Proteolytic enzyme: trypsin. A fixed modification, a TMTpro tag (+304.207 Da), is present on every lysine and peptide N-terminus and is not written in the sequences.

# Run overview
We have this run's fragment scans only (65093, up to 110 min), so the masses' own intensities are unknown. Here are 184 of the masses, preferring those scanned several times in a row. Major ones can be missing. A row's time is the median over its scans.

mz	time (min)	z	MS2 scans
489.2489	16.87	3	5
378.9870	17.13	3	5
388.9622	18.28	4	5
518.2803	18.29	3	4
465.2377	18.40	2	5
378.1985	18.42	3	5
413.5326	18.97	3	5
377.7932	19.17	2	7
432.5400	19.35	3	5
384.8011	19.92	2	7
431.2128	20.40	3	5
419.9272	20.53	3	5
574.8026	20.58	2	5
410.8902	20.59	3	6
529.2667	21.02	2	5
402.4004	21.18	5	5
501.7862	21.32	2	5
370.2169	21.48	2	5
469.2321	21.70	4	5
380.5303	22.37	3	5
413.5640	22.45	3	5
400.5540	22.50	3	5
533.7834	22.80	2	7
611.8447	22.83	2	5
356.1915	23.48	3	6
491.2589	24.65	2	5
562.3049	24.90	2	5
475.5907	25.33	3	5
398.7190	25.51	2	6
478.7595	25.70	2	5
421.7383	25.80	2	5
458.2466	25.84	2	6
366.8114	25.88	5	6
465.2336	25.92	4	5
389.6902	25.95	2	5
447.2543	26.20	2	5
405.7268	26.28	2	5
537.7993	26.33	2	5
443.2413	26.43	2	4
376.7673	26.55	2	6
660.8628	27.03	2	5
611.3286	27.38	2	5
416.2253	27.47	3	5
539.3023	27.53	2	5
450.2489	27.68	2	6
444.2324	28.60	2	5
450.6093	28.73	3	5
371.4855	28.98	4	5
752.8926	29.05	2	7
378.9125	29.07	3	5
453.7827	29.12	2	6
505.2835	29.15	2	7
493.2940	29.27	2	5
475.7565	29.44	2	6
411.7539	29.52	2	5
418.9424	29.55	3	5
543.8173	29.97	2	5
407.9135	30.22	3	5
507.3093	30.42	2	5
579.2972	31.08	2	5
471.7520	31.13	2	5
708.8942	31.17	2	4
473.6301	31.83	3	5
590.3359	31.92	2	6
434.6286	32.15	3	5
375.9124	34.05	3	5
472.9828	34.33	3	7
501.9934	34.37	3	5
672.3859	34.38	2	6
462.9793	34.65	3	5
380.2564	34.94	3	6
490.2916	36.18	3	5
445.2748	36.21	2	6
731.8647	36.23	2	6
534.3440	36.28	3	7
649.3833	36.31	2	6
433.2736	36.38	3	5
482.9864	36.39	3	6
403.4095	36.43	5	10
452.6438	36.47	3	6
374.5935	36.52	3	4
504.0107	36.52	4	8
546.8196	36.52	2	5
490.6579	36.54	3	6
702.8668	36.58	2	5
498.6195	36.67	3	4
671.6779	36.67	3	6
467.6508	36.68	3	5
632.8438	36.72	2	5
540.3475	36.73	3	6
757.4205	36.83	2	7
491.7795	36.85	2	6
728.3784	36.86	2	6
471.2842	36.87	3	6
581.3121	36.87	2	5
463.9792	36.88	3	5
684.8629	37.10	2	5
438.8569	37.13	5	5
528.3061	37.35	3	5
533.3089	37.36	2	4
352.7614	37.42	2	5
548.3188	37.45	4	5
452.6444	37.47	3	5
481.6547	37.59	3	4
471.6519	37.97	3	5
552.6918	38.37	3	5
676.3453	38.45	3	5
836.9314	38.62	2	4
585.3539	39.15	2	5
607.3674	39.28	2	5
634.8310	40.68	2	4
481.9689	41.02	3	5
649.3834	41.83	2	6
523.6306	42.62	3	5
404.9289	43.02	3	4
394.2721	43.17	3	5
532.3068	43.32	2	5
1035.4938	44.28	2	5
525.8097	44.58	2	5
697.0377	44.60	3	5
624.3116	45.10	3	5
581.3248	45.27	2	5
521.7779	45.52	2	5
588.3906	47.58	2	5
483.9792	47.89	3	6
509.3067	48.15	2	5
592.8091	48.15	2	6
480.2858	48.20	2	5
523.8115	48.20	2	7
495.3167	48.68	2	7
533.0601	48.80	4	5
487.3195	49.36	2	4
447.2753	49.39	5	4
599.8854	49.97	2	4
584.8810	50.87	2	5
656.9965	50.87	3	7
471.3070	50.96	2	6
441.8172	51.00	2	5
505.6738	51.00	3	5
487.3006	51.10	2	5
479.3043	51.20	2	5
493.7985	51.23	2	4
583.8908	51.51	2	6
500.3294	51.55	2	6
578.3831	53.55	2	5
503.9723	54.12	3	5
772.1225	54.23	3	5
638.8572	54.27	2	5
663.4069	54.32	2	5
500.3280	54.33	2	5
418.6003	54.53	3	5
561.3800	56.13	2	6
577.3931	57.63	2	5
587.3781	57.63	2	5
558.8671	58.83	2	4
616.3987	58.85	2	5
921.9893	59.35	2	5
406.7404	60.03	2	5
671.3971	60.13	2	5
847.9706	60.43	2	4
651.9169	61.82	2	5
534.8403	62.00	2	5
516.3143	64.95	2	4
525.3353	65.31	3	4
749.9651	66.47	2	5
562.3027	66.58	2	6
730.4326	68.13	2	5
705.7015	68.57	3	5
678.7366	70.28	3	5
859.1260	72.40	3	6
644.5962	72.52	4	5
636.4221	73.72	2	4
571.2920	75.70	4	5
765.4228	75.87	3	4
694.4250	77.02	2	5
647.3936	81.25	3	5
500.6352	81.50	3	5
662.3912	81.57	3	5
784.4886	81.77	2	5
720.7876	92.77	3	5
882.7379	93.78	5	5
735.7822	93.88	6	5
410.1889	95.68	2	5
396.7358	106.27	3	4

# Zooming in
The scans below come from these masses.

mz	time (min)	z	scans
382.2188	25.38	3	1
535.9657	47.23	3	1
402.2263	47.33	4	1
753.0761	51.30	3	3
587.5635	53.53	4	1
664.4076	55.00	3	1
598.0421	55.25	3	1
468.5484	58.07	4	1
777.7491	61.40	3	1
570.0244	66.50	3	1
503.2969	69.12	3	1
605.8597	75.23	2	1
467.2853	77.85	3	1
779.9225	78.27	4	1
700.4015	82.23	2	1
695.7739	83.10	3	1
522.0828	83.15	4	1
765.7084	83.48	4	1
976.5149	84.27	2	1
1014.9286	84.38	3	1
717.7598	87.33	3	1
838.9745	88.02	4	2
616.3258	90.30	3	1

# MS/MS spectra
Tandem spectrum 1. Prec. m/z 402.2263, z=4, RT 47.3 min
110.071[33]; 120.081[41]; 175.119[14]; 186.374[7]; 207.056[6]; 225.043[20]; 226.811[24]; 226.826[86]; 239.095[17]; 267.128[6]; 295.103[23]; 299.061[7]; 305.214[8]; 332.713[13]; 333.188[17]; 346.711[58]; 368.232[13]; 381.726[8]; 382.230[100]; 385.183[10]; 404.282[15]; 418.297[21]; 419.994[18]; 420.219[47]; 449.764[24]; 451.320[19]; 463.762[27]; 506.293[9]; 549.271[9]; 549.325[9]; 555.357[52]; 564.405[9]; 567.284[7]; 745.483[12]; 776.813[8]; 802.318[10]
Peak identities: 175.119 y1; 333.188 y3; 420.219 y4; 567.284 y5; 418.297 b1; 555.357 b2; 346.711 b3 2+; 382.230 b4 2+; 463.762 b5 2+; 110.071 imm(H); 120.081 imm(F); 305.214 cleaved tag
What it could be:
  IHHAYLFSGTR: 99%

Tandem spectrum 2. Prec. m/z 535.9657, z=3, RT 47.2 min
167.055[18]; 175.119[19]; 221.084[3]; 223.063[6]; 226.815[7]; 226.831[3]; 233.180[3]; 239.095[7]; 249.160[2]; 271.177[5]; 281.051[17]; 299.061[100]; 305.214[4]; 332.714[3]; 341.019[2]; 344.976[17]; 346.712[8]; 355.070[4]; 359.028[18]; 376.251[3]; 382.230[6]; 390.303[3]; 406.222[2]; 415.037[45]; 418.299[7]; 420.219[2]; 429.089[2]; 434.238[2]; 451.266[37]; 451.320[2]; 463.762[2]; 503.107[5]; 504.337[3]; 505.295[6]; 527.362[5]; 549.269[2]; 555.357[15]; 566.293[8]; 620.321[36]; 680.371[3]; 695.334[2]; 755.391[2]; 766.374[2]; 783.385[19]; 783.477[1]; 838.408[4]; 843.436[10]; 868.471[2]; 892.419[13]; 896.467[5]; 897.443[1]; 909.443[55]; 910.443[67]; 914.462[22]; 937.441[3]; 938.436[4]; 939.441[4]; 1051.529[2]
Same neutral mass as scan 1, at another charge and at about the same time. Recurring here: scan 1's b1, b2, b3 2+, b4 2+, b5 2+, y1 and y4.
Peak identities: 175.119 y1; 420.219 y4; 680.371 y6; 843.436 y7; 1051.529 y9; 418.299 b1; 555.357 b2; 346.712 b3 2+; 382.230 b4 2+; 463.762 b5 2+; 896.467 y8-H2O; 897.443 y8-NH3; 390.303 a1; 527.362 a2; 305.214 cleaved tag
What it could be:
  IHHAYLFSGTR: 99%

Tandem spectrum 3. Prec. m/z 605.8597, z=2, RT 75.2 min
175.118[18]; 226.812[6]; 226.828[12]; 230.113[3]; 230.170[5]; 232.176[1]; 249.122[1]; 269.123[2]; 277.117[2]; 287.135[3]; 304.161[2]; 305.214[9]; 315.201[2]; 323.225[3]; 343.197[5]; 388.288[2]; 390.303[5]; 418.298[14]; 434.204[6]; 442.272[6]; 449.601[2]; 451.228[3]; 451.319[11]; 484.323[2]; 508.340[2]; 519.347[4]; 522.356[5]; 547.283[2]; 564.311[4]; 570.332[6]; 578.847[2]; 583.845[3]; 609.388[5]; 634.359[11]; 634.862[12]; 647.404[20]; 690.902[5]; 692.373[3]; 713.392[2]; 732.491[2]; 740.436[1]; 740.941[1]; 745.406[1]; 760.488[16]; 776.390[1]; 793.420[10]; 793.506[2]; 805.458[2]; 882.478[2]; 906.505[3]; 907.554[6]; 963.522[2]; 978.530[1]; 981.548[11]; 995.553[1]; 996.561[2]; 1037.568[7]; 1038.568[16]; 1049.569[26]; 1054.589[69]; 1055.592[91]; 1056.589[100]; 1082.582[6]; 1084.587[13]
Peak identities: 175.118 y1; 304.161 y2; 451.228 y3; 564.311 y4; 692.373 y5; 793.420 y6; 418.298 b1; 519.347 b2; 647.404 b3; 760.488 b4; 907.554 b5; 287.135 y2-NH3; 434.204 y3-NH3; 547.283 y4-NH3; 776.390 y6-NH3; 390.303 a1; 732.491 a4; 305.214 cleaved tag
What it could be:
  ITQLFER: 99%

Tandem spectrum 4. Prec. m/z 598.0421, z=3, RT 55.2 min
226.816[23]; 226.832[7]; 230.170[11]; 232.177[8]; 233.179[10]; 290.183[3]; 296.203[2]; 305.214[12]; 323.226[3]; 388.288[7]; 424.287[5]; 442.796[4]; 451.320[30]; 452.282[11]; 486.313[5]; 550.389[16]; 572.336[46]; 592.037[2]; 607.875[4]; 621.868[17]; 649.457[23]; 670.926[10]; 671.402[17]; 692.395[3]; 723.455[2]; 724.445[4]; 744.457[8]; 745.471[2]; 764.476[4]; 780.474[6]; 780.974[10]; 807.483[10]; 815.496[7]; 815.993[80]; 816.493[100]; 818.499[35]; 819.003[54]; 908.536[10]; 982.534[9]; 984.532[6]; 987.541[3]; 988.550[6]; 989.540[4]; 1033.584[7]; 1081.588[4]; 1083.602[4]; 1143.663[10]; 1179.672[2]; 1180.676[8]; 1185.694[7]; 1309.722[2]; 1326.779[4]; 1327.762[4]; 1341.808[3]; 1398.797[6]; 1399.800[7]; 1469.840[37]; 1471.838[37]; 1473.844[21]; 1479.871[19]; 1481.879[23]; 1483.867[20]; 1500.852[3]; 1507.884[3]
Peak identities: 451.320 y1; 550.389 y2; 649.457 y3; 764.476 y4; 908.536 y6; 670.926 y7 2+; 452.282 b1; 442.796 b2 2+; 486.313 b3 2+; 1143.663 b5; 572.336 b5 2+; 621.868 b6 2+; 1341.808 b7; 671.402 b7 2+; 424.287 a1; 592.037 parent-H2O 3+; 305.214 cleaved tag
What it could be:
  FKSGDVVK: 99%

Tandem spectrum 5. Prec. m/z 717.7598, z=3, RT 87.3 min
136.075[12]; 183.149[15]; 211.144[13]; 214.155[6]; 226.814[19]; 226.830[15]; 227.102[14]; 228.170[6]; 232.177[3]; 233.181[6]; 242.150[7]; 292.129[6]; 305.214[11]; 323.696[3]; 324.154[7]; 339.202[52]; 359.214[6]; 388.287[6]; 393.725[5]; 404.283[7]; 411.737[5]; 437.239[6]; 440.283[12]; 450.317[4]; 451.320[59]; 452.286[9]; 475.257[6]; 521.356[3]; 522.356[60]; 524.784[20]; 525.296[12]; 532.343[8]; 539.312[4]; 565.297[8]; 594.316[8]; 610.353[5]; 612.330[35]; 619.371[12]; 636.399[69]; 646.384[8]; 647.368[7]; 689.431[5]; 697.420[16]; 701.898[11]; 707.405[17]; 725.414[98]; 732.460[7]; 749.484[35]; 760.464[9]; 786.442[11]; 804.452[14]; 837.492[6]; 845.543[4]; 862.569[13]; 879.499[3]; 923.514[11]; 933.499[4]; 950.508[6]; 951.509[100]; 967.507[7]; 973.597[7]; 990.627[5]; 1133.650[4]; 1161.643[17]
Peak identities: 451.320 y1; 522.356 y2; 636.399 y3; 749.484 y4; 862.569 y5; 990.627 y6; 525.296 b2; 612.330 b3; 725.414 b4; 951.509 b6; 1161.643 b8; 619.371 y3-NH3; 732.460 y4-NH3; 845.543 y5-NH3; 973.597 y6-NH3; 594.316 b3-H2O; 707.405 b4-H2O; 804.452 b5-H2O; 933.499 b6-H2O; 697.420 a4; 923.514 a6; 1133.650 a8; 183.149 int(LP-CO); 211.144 int(LP); 214.155 int(IQ-CO); 227.102 int(PE); 242.150 int(IQ); 324.154 int(PEP); 339.202 int(PIQ); 437.239 int(LPEP); 452.286 int(PIQL); 565.297 int(PEPIQ); 136.075 imm(Y); 305.214 cleaved tag
What it could be:
  GYSLPEPIQLLNAK: 99%

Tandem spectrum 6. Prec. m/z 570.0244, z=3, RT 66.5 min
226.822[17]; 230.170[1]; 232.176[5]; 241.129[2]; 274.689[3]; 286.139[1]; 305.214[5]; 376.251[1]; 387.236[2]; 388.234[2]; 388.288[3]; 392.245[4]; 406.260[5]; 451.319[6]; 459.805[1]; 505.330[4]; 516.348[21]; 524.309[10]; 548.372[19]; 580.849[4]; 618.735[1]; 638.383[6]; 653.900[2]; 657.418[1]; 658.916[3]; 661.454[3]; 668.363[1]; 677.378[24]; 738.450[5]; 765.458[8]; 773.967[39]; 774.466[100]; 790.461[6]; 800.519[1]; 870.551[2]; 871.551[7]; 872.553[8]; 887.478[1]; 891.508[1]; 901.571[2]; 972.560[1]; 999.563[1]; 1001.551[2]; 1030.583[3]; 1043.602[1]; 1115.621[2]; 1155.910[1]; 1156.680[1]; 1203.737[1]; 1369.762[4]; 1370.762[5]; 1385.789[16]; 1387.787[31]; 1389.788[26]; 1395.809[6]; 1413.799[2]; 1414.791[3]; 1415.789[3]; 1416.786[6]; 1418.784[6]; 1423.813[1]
Peak identities: 451.319 y1; 548.372 y2; 274.689 y2 2+; 661.454 y3; 459.805 y5 2+; 516.348 y6 2+; 1203.737 y8; 658.916 y9 2+; 392.245 b1; 505.330 b2; 677.378 b4; 790.461 b5; 891.508 b6; 524.309 b7 2+; 580.849 b8 2+; 901.571 y5-NH3; 1030.583 b7-NH3; 286.139 int(LGD); 305.214 cleaved tag
What it could be:
  SLGDITRLPK: 99%

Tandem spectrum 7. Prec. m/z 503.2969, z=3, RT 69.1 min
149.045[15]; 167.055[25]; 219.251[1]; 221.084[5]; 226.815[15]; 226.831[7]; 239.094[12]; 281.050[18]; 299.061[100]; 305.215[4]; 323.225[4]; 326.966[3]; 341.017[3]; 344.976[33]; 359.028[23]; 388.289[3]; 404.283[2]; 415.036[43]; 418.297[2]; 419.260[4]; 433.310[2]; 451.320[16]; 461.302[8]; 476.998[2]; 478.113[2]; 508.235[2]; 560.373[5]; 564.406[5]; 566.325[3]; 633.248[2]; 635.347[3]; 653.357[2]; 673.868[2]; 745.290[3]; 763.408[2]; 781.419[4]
Peak identities: 451.320 y1; 564.406 y2; 419.260 b1; 566.325 b2; 653.357 b3; 781.419 b4; 433.310 y1-H2O; 635.347 b3-H2O; 763.408 b4-H2O; 305.215 cleaved tag
What it could be:
  NFSQYLK: 90%

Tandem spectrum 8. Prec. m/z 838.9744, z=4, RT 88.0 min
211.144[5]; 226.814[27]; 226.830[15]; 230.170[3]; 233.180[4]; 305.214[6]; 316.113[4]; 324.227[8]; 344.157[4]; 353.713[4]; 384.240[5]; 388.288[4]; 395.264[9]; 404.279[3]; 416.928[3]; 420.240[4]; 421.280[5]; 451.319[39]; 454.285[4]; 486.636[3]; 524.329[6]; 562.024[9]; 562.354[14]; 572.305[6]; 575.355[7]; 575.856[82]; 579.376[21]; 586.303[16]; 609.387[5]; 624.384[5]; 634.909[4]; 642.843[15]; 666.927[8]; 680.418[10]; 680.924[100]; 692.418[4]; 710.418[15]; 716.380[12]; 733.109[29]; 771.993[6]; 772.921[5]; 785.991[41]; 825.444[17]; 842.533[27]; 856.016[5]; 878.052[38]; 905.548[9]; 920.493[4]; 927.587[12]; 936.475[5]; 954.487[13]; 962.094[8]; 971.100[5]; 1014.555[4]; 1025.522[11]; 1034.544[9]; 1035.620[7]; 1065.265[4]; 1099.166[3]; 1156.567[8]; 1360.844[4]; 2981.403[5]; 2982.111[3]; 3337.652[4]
Peak identities: 451.319 y1; 579.376 y2; 710.418 y3; 825.444 y4; 954.487 y5; 1025.522 y6; 1156.567 y7; 420.240 b1; 575.856 b5 2+; 624.384 b6 2+; 1360.844 b7; 680.924 b7 2+; 785.991 b9 2+; 842.533 b10 2+; 878.052 b11 2+; 927.587 b12 2+; 971.100 b13 2+; 1099.166 b16 2+; 562.354 y2-NH3; 936.475 y5-H2O; 962.094 b13-H2O 2+; 211.144 int(PI); 316.113 int(AED); 324.227 int(IPI); 344.157 int(SANA); 395.264 int(PIIA); 421.280 int(PIPI); 305.214 cleaved tag
What it could be:
  DQGLKPIPIIAVSANAMAEDMQK: 99%

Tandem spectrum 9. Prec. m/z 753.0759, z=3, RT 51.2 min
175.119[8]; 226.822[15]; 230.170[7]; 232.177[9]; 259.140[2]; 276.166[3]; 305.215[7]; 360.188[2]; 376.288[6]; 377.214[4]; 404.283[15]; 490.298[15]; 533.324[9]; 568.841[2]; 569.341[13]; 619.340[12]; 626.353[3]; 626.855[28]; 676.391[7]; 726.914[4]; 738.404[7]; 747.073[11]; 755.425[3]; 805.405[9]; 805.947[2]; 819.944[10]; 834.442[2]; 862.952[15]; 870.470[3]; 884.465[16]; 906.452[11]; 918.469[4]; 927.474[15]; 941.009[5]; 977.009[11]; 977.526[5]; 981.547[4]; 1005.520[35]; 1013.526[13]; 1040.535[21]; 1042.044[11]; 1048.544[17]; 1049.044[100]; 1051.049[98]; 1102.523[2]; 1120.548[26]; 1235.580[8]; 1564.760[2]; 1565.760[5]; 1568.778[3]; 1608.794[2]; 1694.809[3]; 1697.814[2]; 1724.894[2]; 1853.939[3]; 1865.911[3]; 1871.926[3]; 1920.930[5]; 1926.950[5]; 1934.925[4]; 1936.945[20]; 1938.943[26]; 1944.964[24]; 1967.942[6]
Peak identities: 175.119 y1; 276.166 y2; 377.214 y3; 490.298 y4; 619.340 y5; 805.405 y7; 906.452 y8; 1005.520 y9; 1120.548 y10; 1235.580 y11; 834.442 y12 2+; 1724.894 y13; 862.952 y13 2+; 1853.939 y14; 927.474 y14 2+; 404.283 b1; 533.324 b2; 569.341 b5 2+; 626.855 b6 2+; 676.391 b7 2+; 726.914 b8 2+; 755.425 b9 2+; 819.944 b10 2+; 884.465 b11 2+; 941.009 b12 2+; 259.140 y2-NH3; 360.188 y3-NH3; 918.469 y14-H2O 2+; 376.288 a1; 747.073 parent-H2O 3+; 305.215 cleaved tag
What it could be:
  VEGKDDVTGEELTTR: 99%

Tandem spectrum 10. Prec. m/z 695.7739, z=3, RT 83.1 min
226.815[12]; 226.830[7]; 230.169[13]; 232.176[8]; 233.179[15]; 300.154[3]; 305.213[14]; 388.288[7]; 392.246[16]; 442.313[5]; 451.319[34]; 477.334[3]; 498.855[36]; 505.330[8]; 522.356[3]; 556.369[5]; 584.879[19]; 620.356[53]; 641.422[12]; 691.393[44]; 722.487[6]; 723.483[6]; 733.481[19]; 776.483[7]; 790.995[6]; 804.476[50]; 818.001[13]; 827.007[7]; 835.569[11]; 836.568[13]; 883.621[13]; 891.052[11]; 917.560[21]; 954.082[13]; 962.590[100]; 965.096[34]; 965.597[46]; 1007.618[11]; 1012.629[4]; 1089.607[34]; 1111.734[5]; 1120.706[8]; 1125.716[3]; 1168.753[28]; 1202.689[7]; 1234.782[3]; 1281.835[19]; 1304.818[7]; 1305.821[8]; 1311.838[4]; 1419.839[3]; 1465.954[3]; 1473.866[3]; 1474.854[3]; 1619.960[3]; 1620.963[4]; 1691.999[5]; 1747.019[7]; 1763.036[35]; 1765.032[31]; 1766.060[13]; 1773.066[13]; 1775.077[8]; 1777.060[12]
Peak identities: 451.319 y1; 883.621 y2; 442.313 y2 2+; 498.855 y3 2+; 1111.734 y4; 556.369 y4 2+; 1168.753 y5; 584.879 y5 2+; 1281.835 y6; 641.422 y6 2+; 1465.954 y8; 733.481 y8 2+; 790.995 y9 2+; 392.246 b1; 505.330 b2; 620.356 b3; 691.393 b4; 804.476 b5; 917.560 b6; 1089.607 b8; 1202.689 b9; 818.001 b10 2+; 477.334 a2; 776.483 a5; 300.154 int(LDA); 305.213 cleaved tag
What it could be:
  SLDAIIGDIKK: 99%

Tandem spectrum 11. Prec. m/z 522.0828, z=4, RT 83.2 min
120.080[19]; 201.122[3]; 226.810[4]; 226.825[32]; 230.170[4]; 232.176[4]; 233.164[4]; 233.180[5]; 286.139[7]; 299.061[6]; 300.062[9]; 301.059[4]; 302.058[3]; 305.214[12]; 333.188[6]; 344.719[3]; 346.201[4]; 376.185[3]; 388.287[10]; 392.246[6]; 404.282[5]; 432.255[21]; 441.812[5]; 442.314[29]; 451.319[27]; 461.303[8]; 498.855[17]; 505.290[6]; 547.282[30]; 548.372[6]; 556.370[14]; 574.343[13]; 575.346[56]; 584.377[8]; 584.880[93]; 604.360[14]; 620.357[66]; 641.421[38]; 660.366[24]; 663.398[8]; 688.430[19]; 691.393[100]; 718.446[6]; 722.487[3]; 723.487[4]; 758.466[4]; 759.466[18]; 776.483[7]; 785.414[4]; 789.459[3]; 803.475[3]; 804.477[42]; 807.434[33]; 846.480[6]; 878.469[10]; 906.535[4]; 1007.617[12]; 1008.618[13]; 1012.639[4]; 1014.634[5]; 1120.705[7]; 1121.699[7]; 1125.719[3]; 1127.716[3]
The same neutral mass as scan 10, at another charge and at about the same time. Shared peaks include that scan's b4, b5, y1, y2 2+, y3 2+, y4 2+, y5 2+ and y6 2+.
Peak identities: 451.319 y1; 442.314 y2 2+; 498.855 y3 2+; 556.370 y4 2+; 584.880 y5 2+; 641.421 y6 2+; 392.246 b1; 620.357 b3; 691.393 b4; 804.477 b5; 663.398 a4; 776.483 a5; 286.139 int(IGD); 305.214 cleaved tag
What it could be:
  SLDAIIGDIKK: 99%
Likely interfering peptide: VGNLAFLDVTGR, 3+, precursor 522.64. Ions: 333.188 y3; 432.255 y4; 461.303 b2; 547.282 y5; 575.346 b3; 660.366 y6; 688.430 b4; 759.466 b5; 807.434 y7; 878.469 y8; 906.535 b6

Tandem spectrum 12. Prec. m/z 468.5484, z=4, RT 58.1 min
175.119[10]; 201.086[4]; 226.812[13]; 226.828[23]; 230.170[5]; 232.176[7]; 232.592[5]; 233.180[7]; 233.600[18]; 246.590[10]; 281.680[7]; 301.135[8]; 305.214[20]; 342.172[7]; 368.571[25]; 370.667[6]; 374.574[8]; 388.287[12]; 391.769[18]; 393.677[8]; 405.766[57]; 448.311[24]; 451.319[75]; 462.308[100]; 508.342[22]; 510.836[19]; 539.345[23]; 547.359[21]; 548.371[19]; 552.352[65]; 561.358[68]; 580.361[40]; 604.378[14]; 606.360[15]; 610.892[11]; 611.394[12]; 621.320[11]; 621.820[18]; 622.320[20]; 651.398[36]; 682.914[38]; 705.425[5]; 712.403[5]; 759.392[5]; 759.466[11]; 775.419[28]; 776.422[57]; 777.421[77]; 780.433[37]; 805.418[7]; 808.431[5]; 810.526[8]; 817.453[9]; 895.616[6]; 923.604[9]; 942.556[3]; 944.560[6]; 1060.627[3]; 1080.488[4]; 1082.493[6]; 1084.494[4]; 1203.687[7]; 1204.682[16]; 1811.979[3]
Peak identities: 451.319 y1; 580.361 y2; 651.398 y3; 810.526 b4; 405.766 b4 2+; 923.604 b5; 462.308 b5 2+; 510.836 b6 2+; 561.358 b7 2+; 374.574 b7 3+; 610.892 b8 2+; 281.680 y2-H2O 2+; 552.352 b7-H2O 2+; 895.616 a5; 201.086 int(AE); 305.214 cleaved tag; 611.394 b8 2+ 13C
What it could be:
  RVLHLPTVAEK: 99%

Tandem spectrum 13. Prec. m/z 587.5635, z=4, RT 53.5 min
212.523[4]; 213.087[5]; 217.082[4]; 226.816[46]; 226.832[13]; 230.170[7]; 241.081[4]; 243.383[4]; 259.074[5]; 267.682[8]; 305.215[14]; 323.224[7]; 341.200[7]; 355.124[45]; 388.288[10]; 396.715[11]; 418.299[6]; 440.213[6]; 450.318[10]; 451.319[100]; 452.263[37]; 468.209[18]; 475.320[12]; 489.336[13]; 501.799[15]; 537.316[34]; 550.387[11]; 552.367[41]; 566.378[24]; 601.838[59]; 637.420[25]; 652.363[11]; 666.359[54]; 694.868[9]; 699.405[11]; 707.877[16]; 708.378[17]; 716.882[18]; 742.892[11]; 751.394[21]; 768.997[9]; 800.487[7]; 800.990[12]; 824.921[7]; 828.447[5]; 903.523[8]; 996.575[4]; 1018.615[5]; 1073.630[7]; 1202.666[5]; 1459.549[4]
Peak identities: 451.319 y1; 552.367 y2; 699.405 y3; 828.447 y4; 418.299 b1; 903.523 b5; 452.263 b5 2+; 501.799 b6 2+; 1073.630 b7; 537.316 b7 2+; 1202.666 b8; 601.838 b8 2+; 666.359 b9 2+; 716.882 b10 2+; 824.921 b12 2+; 267.682 y2-H2O 2+; 341.200 y3-H2O 2+; 707.877 b10-H2O 2+; 751.394 b11-H2O 2+; 217.082 int(SE); 305.215 cleaved tag; 708.378 b10-H2O 2+ 13C
What it could be:
  IRDVDVAEETSEM[+15.9949]TK: 99%

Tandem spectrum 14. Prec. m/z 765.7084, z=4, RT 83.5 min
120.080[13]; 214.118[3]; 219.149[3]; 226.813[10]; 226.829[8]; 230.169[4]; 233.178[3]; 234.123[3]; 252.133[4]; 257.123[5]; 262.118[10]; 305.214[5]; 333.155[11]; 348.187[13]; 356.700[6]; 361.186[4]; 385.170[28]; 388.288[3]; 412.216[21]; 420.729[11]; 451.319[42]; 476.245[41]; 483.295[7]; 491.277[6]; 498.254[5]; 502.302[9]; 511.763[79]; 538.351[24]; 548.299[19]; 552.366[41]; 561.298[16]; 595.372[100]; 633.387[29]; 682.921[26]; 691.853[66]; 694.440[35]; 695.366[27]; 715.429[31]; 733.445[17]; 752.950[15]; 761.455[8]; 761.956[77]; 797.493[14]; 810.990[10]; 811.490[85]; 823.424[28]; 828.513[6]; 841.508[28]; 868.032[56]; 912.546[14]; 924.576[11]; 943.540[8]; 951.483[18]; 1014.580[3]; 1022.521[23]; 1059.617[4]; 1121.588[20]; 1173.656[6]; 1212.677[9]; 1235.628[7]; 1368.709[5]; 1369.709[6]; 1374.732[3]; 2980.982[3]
Peak identities: 451.319 y1; 552.366 y2; 715.429 y3; 828.513 y4; 943.540 y5; 1014.580 y6; 1212.677 y8; 633.387 b6 2+; 682.921 b7 2+; 733.445 b8 2+; 761.956 b9 2+; 811.490 b10 2+; 868.032 b11 2+; 924.576 b12 2+; 752.950 b9-H2O 2+; 761.455 parent-NH3 4+; 385.170 int(PTAD); 498.254 int(PTADL); 305.214 cleaved tag
What it could be:
  KLAQSEVTGVLLPTADLYTK: 99%

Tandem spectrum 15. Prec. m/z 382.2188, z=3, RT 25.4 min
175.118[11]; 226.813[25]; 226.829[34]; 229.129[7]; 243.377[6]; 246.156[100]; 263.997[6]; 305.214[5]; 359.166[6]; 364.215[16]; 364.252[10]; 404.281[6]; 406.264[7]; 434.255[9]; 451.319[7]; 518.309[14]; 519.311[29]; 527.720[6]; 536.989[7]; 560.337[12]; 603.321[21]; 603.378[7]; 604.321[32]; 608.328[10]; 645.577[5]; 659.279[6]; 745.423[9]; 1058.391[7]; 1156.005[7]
Peak identities: none
What it could be: unknown

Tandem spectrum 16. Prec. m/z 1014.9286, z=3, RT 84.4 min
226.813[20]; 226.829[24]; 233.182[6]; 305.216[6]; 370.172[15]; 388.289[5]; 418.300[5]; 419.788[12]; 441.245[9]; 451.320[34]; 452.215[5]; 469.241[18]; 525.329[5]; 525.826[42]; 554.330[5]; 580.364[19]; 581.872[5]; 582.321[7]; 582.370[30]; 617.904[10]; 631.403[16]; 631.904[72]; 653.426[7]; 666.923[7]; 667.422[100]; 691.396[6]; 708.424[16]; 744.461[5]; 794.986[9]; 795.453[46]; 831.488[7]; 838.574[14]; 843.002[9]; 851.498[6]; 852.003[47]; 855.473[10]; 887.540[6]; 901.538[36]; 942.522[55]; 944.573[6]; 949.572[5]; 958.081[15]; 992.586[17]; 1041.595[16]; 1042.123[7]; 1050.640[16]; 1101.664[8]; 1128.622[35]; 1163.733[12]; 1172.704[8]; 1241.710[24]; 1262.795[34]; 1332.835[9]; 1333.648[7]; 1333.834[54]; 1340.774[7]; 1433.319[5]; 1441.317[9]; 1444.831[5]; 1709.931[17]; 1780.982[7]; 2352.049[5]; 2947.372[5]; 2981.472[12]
Peak identities: 451.320 y1; 580.364 y2; 708.424 y3; 795.453 y4; 942.522 y5; 1041.595 y6; 1128.622 y7; 1241.710 y8; 1340.774 y9; 1709.931 y13; 855.473 y13 2+; 1780.982 y14; 838.574 b2; 419.788 b2 2+; 1050.640 b4; 525.826 b4 2+; 1163.733 b5; 582.370 b5 2+; 1262.795 b6; 631.904 b6 2+; 1333.834 b7; 667.422 b7 2+; 744.461 b9 2+; 794.986 b10 2+; 852.003 b11 2+; 901.538 b12 2+; 958.081 b13 2+; 691.396 y3-NH3; 843.002 b11-H2O 2+; 949.572 b13-NH3 2+; 992.586 b14-H2O 2+; 1042.123 b15-H2O 2+; 370.172 int(PGTN); 469.241 int(PGTNV); 305.216 cleaved tag
What it could be:
  TKPDIVAPGTNVLSVFSQEK: 99%

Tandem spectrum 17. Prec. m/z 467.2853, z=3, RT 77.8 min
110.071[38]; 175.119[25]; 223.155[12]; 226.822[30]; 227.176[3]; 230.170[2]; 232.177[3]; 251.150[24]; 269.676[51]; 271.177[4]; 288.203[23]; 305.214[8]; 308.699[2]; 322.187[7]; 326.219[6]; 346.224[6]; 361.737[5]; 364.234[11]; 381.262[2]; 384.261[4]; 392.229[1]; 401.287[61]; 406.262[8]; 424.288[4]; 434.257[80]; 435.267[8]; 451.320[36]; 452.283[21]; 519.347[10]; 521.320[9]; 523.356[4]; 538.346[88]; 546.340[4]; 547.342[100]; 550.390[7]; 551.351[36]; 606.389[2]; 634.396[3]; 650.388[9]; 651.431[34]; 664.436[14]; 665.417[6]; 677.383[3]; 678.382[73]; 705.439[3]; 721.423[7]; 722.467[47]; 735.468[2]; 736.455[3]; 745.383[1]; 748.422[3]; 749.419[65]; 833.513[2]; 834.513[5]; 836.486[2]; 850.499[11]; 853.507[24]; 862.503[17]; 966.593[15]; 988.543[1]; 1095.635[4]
Peak identities: 175.119 y1; 288.203 y2; 401.287 y3; 538.346 y4; 269.676 y4 2+; 651.431 y5; 326.219 y5 2+; 722.467 y6; 361.737 y6 2+; 853.507 y7; 966.593 y8; 434.257 b1; 547.342 b2; 678.382 b3; 749.419 b4; 862.503 b5; 271.177 y2-NH3; 384.261 y3-NH3; 521.320 y4-NH3; 705.439 y6-NH3; 836.486 y7-NH3; 406.262 a1; 519.347 a2; 650.388 a3; 721.423 a4; 834.513 a5; 223.155 int(LH-CO); 227.176 int(LL); 251.150 int(LH); 322.187 int(ALH); 364.234 int(LHL); 110.071 imm(H); 305.214 cleaved tag
What it could be:
  ELMALHLLR: 99%

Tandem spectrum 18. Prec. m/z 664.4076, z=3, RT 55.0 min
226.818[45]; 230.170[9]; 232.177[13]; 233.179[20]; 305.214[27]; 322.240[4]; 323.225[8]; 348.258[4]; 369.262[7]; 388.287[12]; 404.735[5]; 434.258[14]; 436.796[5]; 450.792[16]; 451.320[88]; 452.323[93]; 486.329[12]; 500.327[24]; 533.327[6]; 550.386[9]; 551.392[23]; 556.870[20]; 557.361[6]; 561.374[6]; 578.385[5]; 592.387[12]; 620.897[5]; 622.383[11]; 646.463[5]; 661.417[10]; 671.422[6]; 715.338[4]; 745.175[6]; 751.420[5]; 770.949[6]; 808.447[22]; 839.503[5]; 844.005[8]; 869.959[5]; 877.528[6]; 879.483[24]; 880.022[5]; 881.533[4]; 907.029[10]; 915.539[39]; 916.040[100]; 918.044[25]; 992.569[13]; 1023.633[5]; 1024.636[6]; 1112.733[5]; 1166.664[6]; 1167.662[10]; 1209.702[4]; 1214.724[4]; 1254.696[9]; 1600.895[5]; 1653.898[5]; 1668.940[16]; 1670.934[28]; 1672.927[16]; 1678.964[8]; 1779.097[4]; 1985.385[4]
Peak identities: 451.320 y1; 1112.733 y5; 556.870 y5 2+; 620.897 y6 2+; 434.258 b1; 751.420 b4; 879.483 b5; 770.949 b9 2+; 305.214 cleaved tag
What it could be:
  ELFGQKGTAK: 35%

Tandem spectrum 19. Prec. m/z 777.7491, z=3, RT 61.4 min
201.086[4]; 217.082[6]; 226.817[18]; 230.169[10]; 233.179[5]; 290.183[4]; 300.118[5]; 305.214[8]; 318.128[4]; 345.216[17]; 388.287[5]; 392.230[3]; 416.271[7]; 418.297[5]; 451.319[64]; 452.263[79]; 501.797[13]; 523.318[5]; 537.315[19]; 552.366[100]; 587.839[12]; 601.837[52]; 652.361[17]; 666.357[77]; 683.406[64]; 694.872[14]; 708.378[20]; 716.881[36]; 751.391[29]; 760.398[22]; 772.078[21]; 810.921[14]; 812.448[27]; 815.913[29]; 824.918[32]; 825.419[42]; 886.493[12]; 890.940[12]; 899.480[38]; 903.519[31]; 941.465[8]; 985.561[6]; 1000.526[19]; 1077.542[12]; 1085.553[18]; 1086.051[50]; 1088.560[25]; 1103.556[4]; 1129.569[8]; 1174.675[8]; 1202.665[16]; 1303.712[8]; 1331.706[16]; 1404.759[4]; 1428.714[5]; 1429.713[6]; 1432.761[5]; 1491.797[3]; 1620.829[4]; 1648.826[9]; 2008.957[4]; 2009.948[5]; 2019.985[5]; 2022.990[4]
Against scan 13, the neutral mass is about 16.00 Da lighter. The peaks in common include that scan's b7 2+, b8, b8 2+, b9 2+, b10 2+, b12 2+, y1 and y2. Moved by the same mass: that scan's y3 to 683.406, y4 to 812.448.
Peak identities: 451.319 y1; 552.366 y2; 683.406 y3; 812.448 y4; 899.480 y5; 1000.526 y6; 1129.569 y7; 1428.714 y10; 418.297 b1; 345.216 b3 2+; 903.519 b5; 452.263 b5 2+; 501.797 b6 2+; 537.315 b7 2+; 1202.665 b8; 601.837 b8 2+; 1331.706 b9; 666.357 b9 2+; 1432.761 b10; 716.881 b10 2+; 760.398 b11 2+; 1648.826 b12; 824.918 b12 2+; 886.493 b5-NH3; 985.561 b6-NH3; 751.391 b11-H2O 2+; 815.913 b12-H2O 2+; 1174.675 a8; 1303.712 a9; 1404.759 a10; 1620.829 a12; 772.078 parent-NH3 3+; 201.086 int(AE); 217.082 int(SE); 300.118 int(ETS-H2O); 318.128 int(ETS); 305.214 cleaved tag; 825.419 b12 2+ 13C; 1429.713 y10 13C
What it could be:
  IRDVDVAEETSEMTK: 99%

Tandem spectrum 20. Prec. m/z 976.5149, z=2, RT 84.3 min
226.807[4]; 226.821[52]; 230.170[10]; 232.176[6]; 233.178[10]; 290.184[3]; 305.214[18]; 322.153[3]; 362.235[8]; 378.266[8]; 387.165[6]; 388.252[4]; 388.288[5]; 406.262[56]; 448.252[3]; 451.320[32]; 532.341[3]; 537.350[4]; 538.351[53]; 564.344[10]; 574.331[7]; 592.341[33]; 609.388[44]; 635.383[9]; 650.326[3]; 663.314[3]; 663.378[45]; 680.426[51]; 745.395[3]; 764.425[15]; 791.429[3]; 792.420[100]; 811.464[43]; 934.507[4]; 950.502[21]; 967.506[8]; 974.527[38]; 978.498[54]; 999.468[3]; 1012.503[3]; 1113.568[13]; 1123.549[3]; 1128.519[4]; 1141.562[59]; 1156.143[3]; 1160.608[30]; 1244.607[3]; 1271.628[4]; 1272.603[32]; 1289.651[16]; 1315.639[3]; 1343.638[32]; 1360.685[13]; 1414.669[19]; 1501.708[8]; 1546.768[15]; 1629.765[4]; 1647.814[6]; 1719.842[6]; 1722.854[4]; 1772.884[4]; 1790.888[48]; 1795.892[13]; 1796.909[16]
Peak identities: 451.320 y1; 538.351 y2; 609.388 y3; 680.426 y4; 811.464 y5; 974.527 y6; 1160.608 y7; 1289.651 y8; 1360.685 y9; 1546.768 y10; 406.262 b1; 592.341 b2; 663.378 b3; 792.420 b4; 978.498 b5; 1141.562 b6; 1272.603 b7; 1343.638 b8; 1414.669 b9; 1501.708 b10; 1271.628 y8-H2O; 574.331 b2-H2O; 1123.549 b6-H2O; 378.266 a1; 564.344 a2; 635.383 a3; 764.425 a4; 950.502 a5; 1113.568 a6; 1244.607 a7; 1315.639 a8; 967.506 parent-H2O 2+; 387.165 int(WAE); 305.214 cleaved tag
What it could be:
  TWAEWYMAASK: 99%

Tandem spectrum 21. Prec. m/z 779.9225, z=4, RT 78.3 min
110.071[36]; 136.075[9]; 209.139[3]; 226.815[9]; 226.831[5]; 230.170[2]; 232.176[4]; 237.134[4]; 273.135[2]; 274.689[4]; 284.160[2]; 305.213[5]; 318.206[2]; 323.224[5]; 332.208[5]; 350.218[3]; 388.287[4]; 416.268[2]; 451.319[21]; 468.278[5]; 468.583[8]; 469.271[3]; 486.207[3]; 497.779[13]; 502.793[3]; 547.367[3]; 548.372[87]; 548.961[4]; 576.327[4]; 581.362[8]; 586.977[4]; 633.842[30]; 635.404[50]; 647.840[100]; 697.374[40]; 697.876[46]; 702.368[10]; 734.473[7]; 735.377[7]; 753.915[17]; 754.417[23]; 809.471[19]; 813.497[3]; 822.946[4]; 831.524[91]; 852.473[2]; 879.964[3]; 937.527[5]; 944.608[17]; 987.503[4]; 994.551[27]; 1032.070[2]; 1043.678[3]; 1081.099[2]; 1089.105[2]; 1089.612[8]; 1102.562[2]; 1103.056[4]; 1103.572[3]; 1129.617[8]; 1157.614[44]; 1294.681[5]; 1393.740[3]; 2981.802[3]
Peak identities: 451.319 y1; 548.372 y2; 274.689 y2 2+; 635.404 y3; 318.206 y3 2+; 332.208 b3 2+; 502.793 b8 2+; 576.327 b9 2+; 702.368 b11 2+; 468.583 b11 3+; 822.946 b13 2+; 548.961 b13 3+; 879.964 b14 2+; 586.977 b14 3+; 987.503 b16 2+; 1102.562 b18-H2O 2+; 1103.056 b18-NH3 2+; 110.071 imm(H); 305.213 cleaved tag
What it could be:
  RTTGGGAVFHDLQNTNFTFLSPK: 90%
Likely interfering peptide: YLLDQGYHVIPVSPK, 3+, precursor 779.79. Ions: 581.362 b2; 734.473 y4; 809.471 b4; 831.524 y5; 937.527 b5; 944.608 y6; 994.551 b6; 1043.678 y7; 1157.614 b7; 1294.681 b8; 1393.740 b9

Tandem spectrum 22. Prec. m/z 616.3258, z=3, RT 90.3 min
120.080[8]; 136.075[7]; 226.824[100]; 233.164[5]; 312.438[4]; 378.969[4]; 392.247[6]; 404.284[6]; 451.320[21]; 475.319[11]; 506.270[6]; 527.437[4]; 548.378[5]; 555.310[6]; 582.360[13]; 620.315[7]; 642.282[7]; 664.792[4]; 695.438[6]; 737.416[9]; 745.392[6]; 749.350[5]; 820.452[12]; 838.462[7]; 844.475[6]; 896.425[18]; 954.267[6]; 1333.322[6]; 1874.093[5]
Peak identities: 506.270 y4; 620.315 y5; 749.350 y6; 896.425 y7; 404.284 b1; 475.319 b2; 737.416 b4; 838.462 b5; 820.452 b5-H2O; 120.080 imm(F)
What it could be:
  VAFDTIFENPFSR: 99%

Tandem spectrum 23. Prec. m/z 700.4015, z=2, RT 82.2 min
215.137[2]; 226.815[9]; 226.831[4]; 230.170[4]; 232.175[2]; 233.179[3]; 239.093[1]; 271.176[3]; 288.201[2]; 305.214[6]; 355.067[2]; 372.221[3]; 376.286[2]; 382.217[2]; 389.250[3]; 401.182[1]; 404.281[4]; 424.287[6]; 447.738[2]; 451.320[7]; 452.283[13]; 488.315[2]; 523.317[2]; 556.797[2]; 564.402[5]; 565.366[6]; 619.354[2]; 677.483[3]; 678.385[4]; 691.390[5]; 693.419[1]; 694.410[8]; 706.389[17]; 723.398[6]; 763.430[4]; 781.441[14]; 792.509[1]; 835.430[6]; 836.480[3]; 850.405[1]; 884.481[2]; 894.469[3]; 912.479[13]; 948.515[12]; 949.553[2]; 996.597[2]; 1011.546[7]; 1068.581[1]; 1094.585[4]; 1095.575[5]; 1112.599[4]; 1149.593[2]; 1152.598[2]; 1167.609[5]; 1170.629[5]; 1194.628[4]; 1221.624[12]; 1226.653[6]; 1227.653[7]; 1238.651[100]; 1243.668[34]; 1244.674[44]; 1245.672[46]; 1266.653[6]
Peak identities: 288.201 y2; 389.250 y3; 488.315 y4; 619.354 y5; 706.389 y6; 835.430 y7; 948.515 y8; 452.283 b1; 565.366 b2; 694.410 b3; 781.441 b4; 912.479 b5; 1011.546 b6; 1112.599 b7; 271.176 y2-NH3; 372.221 y3-NH3; 763.430 b4-H2O; 894.469 b5-H2O; 1094.585 b7-H2O; 424.287 a1; 884.481 a5; 691.390 parent-H2O 2+; 305.214 cleaved tag
What it could be:
  FIESMVTIR: 99%
Likely interfering peptide: VGFDILK, 2+, precursor 700.44. Ions: 451.320 y1; 564.402 y2; 677.483 y3; 723.398 b4; 792.509 y4; 836.480 b5; 996.597 y6

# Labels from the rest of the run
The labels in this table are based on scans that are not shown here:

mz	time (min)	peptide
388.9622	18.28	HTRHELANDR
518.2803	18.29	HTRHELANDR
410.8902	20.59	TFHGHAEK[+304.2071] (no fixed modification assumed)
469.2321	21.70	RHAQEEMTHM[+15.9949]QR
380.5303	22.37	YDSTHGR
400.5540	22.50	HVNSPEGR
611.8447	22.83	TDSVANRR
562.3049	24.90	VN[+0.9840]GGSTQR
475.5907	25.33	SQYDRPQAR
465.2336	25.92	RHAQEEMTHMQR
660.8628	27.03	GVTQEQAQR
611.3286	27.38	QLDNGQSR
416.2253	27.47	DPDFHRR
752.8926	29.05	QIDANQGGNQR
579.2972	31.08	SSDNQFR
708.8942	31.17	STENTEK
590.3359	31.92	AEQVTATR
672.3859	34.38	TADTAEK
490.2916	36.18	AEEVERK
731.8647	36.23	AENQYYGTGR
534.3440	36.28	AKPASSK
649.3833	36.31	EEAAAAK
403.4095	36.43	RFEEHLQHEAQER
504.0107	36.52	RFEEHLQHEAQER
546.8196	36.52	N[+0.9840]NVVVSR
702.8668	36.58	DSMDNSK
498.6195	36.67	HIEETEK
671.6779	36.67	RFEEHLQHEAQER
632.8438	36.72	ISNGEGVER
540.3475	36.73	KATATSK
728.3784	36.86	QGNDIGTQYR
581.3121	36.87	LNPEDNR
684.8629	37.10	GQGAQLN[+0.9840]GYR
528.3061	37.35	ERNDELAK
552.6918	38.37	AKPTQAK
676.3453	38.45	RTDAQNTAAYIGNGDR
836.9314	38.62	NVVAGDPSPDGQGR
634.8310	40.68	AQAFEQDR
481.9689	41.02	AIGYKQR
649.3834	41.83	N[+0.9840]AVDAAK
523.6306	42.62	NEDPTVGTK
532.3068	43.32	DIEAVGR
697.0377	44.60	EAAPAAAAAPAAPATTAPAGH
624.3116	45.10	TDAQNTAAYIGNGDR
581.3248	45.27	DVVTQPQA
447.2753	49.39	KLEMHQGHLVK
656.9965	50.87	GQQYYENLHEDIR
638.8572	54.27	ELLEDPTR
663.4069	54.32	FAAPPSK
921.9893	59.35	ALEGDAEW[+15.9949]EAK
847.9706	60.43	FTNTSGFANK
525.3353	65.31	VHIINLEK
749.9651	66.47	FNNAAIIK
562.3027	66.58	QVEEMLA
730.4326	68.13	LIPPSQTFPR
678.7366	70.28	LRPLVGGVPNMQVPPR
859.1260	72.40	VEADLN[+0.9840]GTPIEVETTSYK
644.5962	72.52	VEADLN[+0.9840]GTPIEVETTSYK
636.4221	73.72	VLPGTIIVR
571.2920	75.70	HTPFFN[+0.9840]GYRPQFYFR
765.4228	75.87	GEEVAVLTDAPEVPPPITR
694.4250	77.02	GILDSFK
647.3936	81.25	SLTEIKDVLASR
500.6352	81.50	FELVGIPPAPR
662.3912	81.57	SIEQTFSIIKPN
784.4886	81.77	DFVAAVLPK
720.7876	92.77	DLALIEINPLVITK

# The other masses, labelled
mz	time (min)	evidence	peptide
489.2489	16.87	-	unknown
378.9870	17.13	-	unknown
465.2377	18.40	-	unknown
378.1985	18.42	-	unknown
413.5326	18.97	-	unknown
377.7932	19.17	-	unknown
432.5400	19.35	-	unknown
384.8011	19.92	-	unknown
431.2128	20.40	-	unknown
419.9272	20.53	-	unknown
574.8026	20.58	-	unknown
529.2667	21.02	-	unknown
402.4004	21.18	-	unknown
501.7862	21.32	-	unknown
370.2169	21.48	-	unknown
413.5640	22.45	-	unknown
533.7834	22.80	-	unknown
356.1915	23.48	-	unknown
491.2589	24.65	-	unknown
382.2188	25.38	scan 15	unknown
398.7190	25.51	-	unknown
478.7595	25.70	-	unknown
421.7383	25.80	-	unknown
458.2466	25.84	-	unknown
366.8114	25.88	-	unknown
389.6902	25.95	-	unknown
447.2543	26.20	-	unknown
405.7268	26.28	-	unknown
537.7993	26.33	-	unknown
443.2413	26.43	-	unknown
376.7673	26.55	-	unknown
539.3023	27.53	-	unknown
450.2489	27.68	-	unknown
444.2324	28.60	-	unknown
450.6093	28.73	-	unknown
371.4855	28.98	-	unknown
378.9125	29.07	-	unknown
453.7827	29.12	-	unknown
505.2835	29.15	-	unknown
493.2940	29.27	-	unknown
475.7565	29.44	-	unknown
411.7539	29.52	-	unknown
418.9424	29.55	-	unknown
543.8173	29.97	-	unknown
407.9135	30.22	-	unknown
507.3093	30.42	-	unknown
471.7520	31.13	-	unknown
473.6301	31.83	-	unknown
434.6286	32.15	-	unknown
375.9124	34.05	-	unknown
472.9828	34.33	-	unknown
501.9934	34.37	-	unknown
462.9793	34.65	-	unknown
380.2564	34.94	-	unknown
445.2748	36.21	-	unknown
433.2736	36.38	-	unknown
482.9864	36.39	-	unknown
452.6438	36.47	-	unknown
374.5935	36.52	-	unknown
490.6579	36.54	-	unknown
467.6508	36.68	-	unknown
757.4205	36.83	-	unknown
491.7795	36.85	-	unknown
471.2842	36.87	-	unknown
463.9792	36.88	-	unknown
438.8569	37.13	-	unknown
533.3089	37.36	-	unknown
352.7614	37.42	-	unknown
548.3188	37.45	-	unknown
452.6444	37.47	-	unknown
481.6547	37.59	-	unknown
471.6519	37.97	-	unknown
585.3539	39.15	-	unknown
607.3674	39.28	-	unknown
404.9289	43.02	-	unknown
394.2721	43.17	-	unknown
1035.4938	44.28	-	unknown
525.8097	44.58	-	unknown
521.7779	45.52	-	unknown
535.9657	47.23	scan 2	IHHAYLFSGTR
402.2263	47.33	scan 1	IHHAYLFSGTR
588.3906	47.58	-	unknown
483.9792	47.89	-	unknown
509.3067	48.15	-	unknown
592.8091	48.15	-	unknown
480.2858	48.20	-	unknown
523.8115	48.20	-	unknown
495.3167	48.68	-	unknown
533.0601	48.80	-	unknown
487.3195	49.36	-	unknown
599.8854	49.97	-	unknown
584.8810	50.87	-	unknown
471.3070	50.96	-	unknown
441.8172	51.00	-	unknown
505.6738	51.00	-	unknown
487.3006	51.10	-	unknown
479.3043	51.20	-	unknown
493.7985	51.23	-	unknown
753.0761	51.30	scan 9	VEGKDDVTGEELTTR
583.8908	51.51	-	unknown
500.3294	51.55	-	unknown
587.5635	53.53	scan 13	IRDVDVAEETSEM[+15.9949]TK
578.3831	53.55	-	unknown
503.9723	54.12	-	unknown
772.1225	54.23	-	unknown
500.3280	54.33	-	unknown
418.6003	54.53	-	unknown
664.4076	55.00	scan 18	ELFGQKGTAK (only a guess)
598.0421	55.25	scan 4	FKSGDVVK
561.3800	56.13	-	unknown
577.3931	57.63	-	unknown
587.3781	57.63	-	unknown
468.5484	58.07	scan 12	RVLHLPTVAEK
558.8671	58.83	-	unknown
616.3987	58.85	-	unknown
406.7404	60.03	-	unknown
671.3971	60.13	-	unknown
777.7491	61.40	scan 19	IRDVDVAEETSEMTK
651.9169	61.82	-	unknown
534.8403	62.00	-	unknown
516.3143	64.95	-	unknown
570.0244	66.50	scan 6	SLGDITRLPK
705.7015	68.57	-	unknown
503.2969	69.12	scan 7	NFSQYLK
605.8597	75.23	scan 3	ITQLFER
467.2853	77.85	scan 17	ELMALHLLR
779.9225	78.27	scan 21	RTTGGGAVFHDLQNTNFTFLSPK
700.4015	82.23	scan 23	FIESMVTIR
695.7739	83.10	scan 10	SLDAIIGDIKK
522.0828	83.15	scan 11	SLDAIIGDIKK
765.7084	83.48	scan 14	KLAQSEVTGVLLPTADLYTK
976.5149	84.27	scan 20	TWAEWYMAASK
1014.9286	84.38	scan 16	TKPDIVAPGTNVLSVFSQEK
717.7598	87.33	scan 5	GYSLPEPIQLLNAK
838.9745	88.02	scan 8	DQGLKPIPIIAVSANAMAEDMQK
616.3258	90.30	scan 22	VAFDTIFENPFSR
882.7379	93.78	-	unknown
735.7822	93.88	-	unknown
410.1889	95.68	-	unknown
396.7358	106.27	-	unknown